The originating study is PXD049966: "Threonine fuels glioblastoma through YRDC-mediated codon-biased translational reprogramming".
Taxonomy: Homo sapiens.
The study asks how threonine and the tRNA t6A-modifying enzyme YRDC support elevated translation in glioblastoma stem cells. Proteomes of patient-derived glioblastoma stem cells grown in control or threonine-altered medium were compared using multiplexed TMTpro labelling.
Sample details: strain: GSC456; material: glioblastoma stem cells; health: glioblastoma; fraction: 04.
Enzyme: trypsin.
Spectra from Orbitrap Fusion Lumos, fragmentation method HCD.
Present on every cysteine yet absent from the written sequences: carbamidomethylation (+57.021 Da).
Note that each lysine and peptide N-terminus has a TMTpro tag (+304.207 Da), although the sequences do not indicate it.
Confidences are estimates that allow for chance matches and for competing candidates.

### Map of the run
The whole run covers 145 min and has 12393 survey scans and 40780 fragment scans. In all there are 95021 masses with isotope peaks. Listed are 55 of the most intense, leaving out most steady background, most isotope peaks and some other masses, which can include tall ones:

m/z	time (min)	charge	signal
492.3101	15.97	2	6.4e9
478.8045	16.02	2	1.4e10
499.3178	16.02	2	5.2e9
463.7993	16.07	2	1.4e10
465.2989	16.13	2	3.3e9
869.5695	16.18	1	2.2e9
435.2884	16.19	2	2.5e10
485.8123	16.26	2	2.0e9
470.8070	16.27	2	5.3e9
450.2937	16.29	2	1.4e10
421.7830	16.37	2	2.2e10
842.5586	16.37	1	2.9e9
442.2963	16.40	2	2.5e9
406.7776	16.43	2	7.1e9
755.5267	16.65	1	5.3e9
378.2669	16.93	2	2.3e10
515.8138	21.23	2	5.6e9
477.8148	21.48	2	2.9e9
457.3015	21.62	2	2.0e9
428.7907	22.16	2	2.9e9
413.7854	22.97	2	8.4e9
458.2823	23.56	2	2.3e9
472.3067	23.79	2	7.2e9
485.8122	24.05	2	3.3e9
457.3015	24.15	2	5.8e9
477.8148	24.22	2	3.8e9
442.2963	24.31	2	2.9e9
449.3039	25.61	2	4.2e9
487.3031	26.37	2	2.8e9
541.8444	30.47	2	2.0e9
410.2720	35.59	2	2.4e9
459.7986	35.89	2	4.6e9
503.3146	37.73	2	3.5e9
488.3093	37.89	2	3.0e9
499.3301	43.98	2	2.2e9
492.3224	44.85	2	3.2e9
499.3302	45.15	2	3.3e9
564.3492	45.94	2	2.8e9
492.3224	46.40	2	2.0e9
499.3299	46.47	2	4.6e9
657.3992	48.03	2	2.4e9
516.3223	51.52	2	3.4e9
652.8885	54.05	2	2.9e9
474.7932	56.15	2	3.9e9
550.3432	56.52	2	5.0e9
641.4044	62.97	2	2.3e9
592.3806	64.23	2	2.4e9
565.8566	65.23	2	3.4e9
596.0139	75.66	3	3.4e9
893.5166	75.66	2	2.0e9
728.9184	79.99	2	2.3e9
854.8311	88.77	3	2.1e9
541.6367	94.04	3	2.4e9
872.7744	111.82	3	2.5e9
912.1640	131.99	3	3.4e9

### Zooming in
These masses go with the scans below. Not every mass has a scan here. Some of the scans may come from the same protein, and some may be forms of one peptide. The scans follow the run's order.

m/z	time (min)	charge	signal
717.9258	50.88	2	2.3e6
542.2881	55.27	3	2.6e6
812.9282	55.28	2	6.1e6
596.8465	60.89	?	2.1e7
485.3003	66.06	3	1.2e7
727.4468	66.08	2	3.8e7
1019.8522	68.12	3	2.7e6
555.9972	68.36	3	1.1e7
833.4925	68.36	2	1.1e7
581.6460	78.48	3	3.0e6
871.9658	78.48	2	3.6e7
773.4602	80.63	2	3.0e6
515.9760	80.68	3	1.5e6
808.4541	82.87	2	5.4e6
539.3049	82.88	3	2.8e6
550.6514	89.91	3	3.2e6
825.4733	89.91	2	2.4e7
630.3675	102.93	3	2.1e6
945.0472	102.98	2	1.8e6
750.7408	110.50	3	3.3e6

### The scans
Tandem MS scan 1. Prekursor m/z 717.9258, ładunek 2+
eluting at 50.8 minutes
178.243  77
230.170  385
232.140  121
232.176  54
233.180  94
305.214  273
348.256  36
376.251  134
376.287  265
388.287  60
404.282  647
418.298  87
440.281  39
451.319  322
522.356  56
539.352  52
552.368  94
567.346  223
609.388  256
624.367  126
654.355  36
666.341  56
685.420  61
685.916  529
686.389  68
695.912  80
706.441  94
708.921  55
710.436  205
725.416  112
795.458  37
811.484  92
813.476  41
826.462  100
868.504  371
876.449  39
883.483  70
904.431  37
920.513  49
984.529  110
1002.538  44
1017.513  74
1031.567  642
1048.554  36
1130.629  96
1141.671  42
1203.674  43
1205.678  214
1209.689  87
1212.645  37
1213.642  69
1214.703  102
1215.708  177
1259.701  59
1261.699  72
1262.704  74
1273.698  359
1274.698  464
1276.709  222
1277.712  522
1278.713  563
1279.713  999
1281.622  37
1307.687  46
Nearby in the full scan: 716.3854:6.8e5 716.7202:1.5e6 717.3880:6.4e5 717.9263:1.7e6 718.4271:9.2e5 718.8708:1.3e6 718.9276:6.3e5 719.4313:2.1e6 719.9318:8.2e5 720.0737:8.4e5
Marked peaks:
451.319	y(1) +K
552.368	y(2) +T
609.388	y(3) +G
710.436	y(4) +T
811.484	y(5) +T
868.504	y(6) +G
1031.567	y(7) +Y
404.282	b(1) +V
567.346	b(2) +Y
624.367	b(3) +G
725.416	b(4) +T
826.462	b(5) +T
883.483	b(6) +G
984.529	b(7) +T
376.287	a(1)
539.352	a(2)
708.921	prec-H2O++
305.214	cleaved tag
Proposed sequence: VYGTTGTK - 0.99

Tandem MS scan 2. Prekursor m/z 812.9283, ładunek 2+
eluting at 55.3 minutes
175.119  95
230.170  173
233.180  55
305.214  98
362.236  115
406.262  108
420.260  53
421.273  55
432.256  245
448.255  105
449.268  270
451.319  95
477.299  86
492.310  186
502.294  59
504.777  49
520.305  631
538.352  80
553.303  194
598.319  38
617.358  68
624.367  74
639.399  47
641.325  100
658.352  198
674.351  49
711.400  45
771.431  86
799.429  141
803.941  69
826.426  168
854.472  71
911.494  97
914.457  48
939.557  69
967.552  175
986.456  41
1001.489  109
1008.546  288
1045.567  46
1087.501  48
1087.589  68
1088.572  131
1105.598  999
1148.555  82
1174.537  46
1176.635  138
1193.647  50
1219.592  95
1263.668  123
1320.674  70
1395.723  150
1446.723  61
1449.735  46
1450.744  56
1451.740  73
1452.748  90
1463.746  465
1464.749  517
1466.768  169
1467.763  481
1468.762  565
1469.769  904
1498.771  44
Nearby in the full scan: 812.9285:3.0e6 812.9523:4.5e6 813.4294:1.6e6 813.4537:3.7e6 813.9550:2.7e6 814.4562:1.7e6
Marked peaks:
451.319	y(1) +K
538.352	y(2) +S
639.399	y(3) +T
799.429	y(4) +C
914.457	y(5) +D
1001.489	y(6) +S
1148.555	y(7) +F
1219.592	y(8) +A
406.262	b(1) +T
477.299	b(2) +A
624.367	b(3) +F
711.400	b(4) +S
826.426	b(5) +D
986.456	b(6) +C
1087.501	b(7) +T
1174.537	b(8) +S
305.214	cleaved tag
Proposed sequence: TAFSDCTSK - 0.90
Likely also present: GSAPPGPVPEGSIR (2+, m/z 812.95): y(1) 175.119, y(4) 432.256, b(2) 449.268, b(3) 520.305, b(4) 617.358, y(6) 658.352, b(6) 771.431, y(8) 854.472, y(9) 911.494, b(8) 967.552, y(10) 1008.546, y(11) 1105.598, y(12) 1176.635, b(10) 1193.647, y(13) 1263.668

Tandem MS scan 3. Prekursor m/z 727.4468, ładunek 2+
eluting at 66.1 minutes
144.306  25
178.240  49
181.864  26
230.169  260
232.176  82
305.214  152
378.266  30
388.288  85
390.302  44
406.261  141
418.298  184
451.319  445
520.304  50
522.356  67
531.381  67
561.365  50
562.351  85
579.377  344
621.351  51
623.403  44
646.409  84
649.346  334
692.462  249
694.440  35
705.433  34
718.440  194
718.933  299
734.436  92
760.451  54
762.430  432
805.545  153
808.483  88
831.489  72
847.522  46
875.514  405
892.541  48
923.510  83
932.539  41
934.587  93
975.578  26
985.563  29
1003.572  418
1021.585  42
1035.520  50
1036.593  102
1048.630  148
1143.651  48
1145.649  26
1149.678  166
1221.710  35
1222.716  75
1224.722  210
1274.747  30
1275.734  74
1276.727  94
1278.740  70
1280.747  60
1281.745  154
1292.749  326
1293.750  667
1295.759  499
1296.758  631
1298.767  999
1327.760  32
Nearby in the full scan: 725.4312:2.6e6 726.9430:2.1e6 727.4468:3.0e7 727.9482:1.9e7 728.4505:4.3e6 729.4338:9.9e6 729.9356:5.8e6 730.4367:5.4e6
Marked peaks:
451.319	y(1) +K
579.377	y(2) +Q
692.462	y(3) +L
805.545	y(4) +L
934.587	y(5) +E
1048.630	y(6) +N
406.261	b(1) +T
520.304	b(2) +N
649.346	b(3) +E
762.430	b(4) +L
875.514	b(5) +L
1003.572	b(6) +Q
561.365	y(2)-H2O
562.351	y(2)-NH3
985.563	b(6)-H2O
378.266	a(1)
621.351	a(3)
734.436	a(4)
847.522	a(5)
975.578	a(6)
718.440	prec-H2O++
718.933	prec-NH3++
305.214	cleaved tag
Proposed sequence: TNELLQK - 0.99

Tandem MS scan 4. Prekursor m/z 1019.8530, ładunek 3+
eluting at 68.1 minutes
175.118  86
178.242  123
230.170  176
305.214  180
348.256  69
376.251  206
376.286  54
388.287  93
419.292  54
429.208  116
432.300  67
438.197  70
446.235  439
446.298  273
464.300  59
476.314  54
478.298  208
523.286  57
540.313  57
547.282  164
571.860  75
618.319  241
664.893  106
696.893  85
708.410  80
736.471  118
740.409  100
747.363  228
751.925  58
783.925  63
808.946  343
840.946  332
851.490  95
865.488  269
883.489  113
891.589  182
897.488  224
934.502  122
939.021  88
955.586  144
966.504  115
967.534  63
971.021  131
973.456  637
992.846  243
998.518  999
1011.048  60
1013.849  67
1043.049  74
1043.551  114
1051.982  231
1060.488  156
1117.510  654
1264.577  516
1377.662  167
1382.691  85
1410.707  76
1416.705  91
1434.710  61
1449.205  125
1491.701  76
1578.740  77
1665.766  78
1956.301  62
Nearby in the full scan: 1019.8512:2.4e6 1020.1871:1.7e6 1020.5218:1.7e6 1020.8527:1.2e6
Marked peaks:
175.118	y(1) +R
446.235	y(4) +PSS
547.282	y(5) +T
618.319	y(6) +A
747.363	y(7) +E
973.456	y(9) +PE
1060.488	y(10) +S
1117.510	y(11) +G
1264.577	y(12) +F
1377.662	y(13) +L
1491.701	y(14) +N
1578.740	y(15) +S
1665.766	y(16) +S
1051.982	y(21)++
376.251	b(1) +A
523.286	b(2) +M[Oxidation]
955.586	b(3) +K
478.298	b(3)++
696.893	b(8)++
740.409	b(9)++ +S
783.925	b(10)++ +S
840.946	b(11)++ +N
897.488	b(12)++ +L
971.021	b(13)++ +F
1043.049	b(15)++ +GS
429.208	y(4)-NH3
891.589	b(3)-CH4SO
348.256	a(1)
998.518	prec-CH4SO+++
1013.849	prec-H2O+++
438.197	internal PPGGE
305.214	cleaved tag
1043.551	b(15)++ M+1
Proposed sequence: AM[Oxidation]KPPGGESSNLFGSPEEATPSSR - 0.99

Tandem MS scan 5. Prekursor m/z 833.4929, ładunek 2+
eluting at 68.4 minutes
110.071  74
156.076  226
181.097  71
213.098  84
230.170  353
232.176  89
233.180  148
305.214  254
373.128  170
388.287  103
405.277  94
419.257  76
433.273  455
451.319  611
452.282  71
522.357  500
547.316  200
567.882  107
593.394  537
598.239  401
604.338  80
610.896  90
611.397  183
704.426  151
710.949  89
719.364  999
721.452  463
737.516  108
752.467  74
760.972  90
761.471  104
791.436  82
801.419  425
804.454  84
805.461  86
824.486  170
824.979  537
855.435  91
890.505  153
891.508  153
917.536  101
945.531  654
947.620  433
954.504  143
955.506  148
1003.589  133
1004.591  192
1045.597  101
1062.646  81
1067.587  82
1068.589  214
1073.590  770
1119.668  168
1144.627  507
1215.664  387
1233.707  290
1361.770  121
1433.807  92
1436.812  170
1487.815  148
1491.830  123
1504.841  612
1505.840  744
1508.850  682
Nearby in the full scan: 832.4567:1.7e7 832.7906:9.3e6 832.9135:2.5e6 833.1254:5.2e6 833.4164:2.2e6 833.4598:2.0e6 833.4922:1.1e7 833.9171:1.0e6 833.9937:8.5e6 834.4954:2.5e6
Marked peaks:
451.319	y(1) +K
522.357	y(2) +A
593.394	y(3) +A
721.452	y(4) +Q
947.620	y(6) +LL
1062.646	y(7) +D
1119.668	y(8) +G
1233.707	y(9) +N
433.273	b(1) +Q
547.316	b(2) +N
604.338	b(3) +G
719.364	b(4) +D
945.531	b(6) +LL
1073.590	b(7) +Q
1144.627	b(8) +A
1215.664	b(9) +A
704.426	y(4)-NH3
405.277	a(1)
917.536	a(6)
1045.597	a(7)
824.486	prec-H2O++
824.979	prec-NH3++
305.214	cleaved tag
Proposed sequence: QNGDLLQAAK - 0.99

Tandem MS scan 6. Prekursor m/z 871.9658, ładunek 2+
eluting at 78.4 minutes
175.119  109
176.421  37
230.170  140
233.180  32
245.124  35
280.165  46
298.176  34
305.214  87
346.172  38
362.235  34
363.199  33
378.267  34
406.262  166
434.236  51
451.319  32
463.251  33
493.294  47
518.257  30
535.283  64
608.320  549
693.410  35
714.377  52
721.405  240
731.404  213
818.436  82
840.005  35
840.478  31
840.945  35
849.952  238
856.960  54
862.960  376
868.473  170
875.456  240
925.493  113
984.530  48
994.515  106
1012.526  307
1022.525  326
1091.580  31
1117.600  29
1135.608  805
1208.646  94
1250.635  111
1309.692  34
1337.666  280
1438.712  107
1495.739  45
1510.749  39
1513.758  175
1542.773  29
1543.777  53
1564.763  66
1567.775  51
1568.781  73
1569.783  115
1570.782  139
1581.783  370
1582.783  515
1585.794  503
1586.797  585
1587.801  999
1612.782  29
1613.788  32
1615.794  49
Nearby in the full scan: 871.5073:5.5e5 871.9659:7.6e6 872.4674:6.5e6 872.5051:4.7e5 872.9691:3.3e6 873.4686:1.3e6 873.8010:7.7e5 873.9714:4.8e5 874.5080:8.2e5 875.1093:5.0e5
Marked peaks:
175.119	y(1) +R
363.199	y(3) +TS
434.236	y(4) +A
535.283	y(5) +T
731.404	y(7) +PV
818.436	y(8) +S
875.456	y(9) +G
1022.525	y(10) +F
1135.608	y(11) +I
1250.635	y(12) +D
1337.666	y(13) +S
406.262	b(1) +T
493.294	b(2) +S
608.320	b(3) +D
721.405	b(4) +I
868.473	b(5) +F
925.493	b(6) +G
1012.526	b(7) +S
1208.646	b(9) +PV
1309.692	b(10) +T
245.124	y(2)-NH3
346.172	y(3)-NH3
518.257	y(5)-NH3
714.377	y(7)-NH3
1117.600	y(11)-H2O
994.515	b(7)-H2O
378.267	a(1)
693.410	a(4)
840.478	a(5)
984.530	a(7)
862.960	prec-H2O++
280.165	internal PVT-H2O
298.176	internal PVT
305.214	cleaved tag
Proposed sequence: TSDIFGSPVTATSR - 0.99

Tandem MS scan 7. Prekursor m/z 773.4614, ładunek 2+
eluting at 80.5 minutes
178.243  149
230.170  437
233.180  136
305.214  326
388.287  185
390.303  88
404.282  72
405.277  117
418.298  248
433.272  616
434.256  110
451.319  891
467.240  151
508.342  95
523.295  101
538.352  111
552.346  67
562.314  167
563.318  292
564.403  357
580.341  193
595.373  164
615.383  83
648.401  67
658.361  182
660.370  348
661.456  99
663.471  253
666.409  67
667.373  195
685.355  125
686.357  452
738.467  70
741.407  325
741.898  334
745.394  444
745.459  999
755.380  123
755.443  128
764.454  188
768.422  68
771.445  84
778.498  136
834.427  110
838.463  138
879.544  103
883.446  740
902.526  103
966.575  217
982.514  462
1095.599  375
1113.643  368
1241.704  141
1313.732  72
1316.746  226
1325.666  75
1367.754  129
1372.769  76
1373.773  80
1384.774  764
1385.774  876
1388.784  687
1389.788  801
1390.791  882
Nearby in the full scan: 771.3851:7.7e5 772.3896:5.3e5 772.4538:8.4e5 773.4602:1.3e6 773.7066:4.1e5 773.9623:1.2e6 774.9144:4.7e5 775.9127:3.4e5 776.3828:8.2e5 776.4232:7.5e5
Marked peaks:
451.319	y(1) +K
564.403	y(2) +L
663.471	y(3) +V
778.498	y(4) +D
879.544	y(5) +T
966.575	y(6) +S
1113.643	y(7) +F
433.272	b(1) +Q
580.341	b(2) +F
667.373	b(3) +S
768.422	b(4) +T
883.446	b(5) +D
982.514	b(6) +V
1095.599	b(7) +L
563.318	b(2)-NH3
405.277	a(1)
552.346	a(2)
764.454	prec-H2O++
305.214	cleaved tag
Proposed sequence: QFSTDVLK - 0.99

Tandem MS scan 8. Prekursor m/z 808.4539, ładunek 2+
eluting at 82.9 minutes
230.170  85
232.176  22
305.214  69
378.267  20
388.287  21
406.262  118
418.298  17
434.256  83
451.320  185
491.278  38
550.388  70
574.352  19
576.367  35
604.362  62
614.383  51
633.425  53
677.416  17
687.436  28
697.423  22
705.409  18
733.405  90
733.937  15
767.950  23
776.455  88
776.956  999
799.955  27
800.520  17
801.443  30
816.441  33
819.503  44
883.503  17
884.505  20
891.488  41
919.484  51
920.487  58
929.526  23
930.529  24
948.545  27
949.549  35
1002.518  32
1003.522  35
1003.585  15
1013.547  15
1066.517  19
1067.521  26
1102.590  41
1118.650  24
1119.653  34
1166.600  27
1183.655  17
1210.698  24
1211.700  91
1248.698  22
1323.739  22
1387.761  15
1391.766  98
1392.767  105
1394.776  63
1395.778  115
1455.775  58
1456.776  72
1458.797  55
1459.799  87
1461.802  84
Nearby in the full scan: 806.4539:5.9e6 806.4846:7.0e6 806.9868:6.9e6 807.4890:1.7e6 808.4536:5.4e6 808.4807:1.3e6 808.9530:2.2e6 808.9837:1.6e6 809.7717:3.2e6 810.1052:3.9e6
Marked peaks:
451.320	y(1) +K
550.388	y(2) +V
697.423	y(3) +M[Oxidation]
883.503	y(4) +W
434.256	b(1) +E
491.278	b(2) +G
604.362	b(3) +I
733.405	b(4) +E
919.484	b(5) +W
1066.517	b(6) +M[Oxidation]
633.425	y(3)-CH4SO
819.503	y(4)-CH4SO
948.545	y(5)-CH4SO
1118.650	y(7)-CH4SO
1002.518	b(6)-CH4SO
406.262	a(1)
576.367	a(3)
705.409	a(4)
891.488	a(5)
776.455	prec-CH4SO++
305.214	cleaved tag
920.487	b(5) M+1
1003.522	b(6)-CH4SO M+1
1067.521	b(6) M+1
1119.653	y(7)-CH4SO M+1
Proposed sequence: EGIEWM[Oxidation]VK - 0.99

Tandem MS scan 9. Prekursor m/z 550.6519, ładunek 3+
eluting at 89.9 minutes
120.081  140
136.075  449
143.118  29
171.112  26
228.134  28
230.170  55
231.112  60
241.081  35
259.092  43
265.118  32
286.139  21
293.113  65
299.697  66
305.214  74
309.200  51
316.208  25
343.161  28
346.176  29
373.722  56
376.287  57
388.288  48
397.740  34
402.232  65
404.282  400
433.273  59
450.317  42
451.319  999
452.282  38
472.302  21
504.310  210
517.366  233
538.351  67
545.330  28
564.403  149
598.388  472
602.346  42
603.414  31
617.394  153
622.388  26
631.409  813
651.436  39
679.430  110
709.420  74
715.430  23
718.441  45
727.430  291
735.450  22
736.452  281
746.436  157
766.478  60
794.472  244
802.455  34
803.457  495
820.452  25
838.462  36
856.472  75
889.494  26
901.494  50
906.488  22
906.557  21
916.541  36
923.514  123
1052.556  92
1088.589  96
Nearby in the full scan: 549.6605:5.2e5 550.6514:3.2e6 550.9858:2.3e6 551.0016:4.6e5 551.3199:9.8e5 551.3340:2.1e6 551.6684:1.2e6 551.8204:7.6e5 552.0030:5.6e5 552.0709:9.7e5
Marked peaks:
451.319	y(1) +K
598.388	y(2) +F
299.697	y(2)++
727.430	y(3) +E
856.472	y(4) +E
404.282	b(1) +V
517.366	b(2) +I
631.409	b(3) +N
794.472	b(4) +Y
923.514	b(5) +E
1052.556	b(6) +E
709.420	y(3)-H2O
838.462	y(4)-H2O
906.488	b(5)-NH3
376.287	a(1)
603.414	a(3)
766.478	a(4)
228.134	internal IN
241.081	internal EE-H2O
259.092	internal EE
265.118	internal YE-CO
293.113	internal YE
120.081	imm. F
136.075	imm. Y
305.214	cleaved tag
Proposed sequence: VINYEEFK - 0.99

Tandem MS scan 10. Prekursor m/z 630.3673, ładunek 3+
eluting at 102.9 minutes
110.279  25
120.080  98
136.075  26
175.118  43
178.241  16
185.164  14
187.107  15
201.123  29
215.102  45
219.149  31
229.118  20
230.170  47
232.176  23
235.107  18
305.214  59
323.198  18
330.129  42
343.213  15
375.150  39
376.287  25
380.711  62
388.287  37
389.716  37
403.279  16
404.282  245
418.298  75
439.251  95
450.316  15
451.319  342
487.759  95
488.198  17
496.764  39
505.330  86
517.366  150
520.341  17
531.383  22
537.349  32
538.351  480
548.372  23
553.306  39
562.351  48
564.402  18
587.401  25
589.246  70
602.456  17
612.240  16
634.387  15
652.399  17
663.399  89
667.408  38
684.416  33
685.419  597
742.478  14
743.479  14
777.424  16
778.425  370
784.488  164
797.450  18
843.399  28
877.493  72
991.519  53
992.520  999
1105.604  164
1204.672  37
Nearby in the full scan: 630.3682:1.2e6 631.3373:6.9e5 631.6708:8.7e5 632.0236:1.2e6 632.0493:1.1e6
Marked peaks:
451.319	y(1) +K
538.351	y(2) +S
685.419	y(3) +F
343.213	y(3)++
784.488	y(4) +V
404.282	b(1) +V
505.330	b(2) +T
562.351	b(3) +G
663.399	b(4) +T
778.425	b(5) +D
877.493	b(6) +V
992.520	b(7) +D
1105.604	b(8) +I
1204.672	b(9) +V
520.341	y(2)-H2O
667.408	y(3)-H2O
376.287	a(1)
187.107	internal DV-CO
201.123	internal DI-CO
215.102	internal DV
229.118	internal DI
235.107	internal FS
330.129	internal DVD
375.150	internal TGTD
120.080	imm. F
305.214	cleaved tag
Proposed sequence: VTGTDVDIVFSK - 0.99

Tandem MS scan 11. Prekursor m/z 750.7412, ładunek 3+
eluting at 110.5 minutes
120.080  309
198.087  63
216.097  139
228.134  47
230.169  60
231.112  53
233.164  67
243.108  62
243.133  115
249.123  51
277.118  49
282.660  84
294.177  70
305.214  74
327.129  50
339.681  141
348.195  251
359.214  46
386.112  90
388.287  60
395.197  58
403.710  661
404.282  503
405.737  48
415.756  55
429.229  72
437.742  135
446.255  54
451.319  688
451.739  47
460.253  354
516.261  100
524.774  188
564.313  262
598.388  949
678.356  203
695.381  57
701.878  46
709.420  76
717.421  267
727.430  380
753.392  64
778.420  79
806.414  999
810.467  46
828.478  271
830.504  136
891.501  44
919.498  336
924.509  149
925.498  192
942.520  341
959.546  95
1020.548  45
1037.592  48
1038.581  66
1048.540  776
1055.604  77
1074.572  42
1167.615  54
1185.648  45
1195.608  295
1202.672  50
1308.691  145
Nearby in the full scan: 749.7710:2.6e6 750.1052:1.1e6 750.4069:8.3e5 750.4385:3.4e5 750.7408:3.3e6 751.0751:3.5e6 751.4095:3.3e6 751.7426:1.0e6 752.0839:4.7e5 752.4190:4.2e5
Marked peaks:
451.319	y(1) +K
598.388	y(2) +F
727.430	y(3) +E
828.478	y(4) +T
942.520	y(5) +N
1055.604	y(6) +L
1202.672	y(7) +F
404.282	b(1) +V
564.313	b(2) +C
678.356	b(3) +N
806.414	b(4) +Q
919.498	b(5) +I
1048.540	b(6) +E
1195.608	b(7) +F
1308.691	b(8) +L
709.420	y(3)-H2O
810.467	y(4)-H2O
405.737	y(4)-H2O++
924.509	y(5)-H2O
925.498	y(5)-NH3
1037.592	y(6)-H2O
1038.581	y(6)-NH3
1185.648	y(7)-NH3
778.420	y(10)-NH3++
891.501	a(5)
1020.548	a(6)
1167.615	a(7)
198.087	internal NT-H2O
216.097	internal NT
228.134	internal LN
243.108	internal NQ
243.133	internal IE
249.123	internal EF-CO
277.118	internal EF
120.080	imm. F
305.214	cleaved tag
Proposed sequence: VCNQIEFLNTEFK - 0.99

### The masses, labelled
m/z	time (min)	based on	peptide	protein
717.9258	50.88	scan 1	VYGTTGTK	FIP1L1
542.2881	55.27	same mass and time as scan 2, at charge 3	TAFSDCTSK	ARFRP1
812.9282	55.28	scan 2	TAFSDCTSK	ARFRP1
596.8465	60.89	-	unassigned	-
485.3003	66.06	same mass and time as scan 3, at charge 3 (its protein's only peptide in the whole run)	TNELLQK	UNG (rests on one peptide)
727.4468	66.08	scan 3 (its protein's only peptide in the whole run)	TNELLQK	UNG (rests on one peptide)
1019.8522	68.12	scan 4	AM[Oxidation]KPPGGESSNLFGSPEEATPSSR	JPT2
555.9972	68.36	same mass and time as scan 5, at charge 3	QNGDLLQAAK	IFIT3
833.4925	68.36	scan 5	QNGDLLQAAK	IFIT3
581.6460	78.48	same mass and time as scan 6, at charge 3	TSDIFGSPVTATSR	JPT2
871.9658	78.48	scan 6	TSDIFGSPVTATSR	JPT2
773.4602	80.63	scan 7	QFSTDVLK	IFIT3
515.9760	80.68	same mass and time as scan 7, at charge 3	QFSTDVLK	IFIT3
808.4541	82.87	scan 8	EGIEWM[Oxidation]VK	ARFRP1
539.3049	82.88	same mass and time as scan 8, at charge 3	EGIEWM[Oxidation]VK	ARFRP1
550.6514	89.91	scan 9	VINYEEFK	TPPP3
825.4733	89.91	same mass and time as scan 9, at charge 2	VINYEEFK	TPPP3
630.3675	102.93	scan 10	VTGTDVDIVFSK	TPPP3
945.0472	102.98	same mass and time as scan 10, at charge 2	VTGTDVDIVFSK	TPPP3
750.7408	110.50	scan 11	VCNQIEFLNTEFK	IFIT3

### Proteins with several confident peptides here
- Scans 2 and 8: 2 peptides of ADP-ribosylation factor-related protein 1 (ARFRP1, Q13795). These scans cover residues 149-157 and 178-185 of its 201 residues.
- Scans 4 and 6: 2 peptides of Jupiter microtubule associated homolog 2 (JPT2, Q9H910). These scans cover residues 16-39 and 91-104 of its 190 residues.
- Scans 5, 7 and 11: 3 peptides of Interferon-induced protein with tetratricopeptide repeats 3 (IFIT3, O14879). These scans cover residues 38-50, 190-197 and 427-436 of its 490 residues.
- Scans 9 and 10: 2 peptides of Tubulin polymerization-promoting protein family member 3 (TPPP3, Q9BW30). These scans cover residues 50-61 and 69-76 of its 176 residues.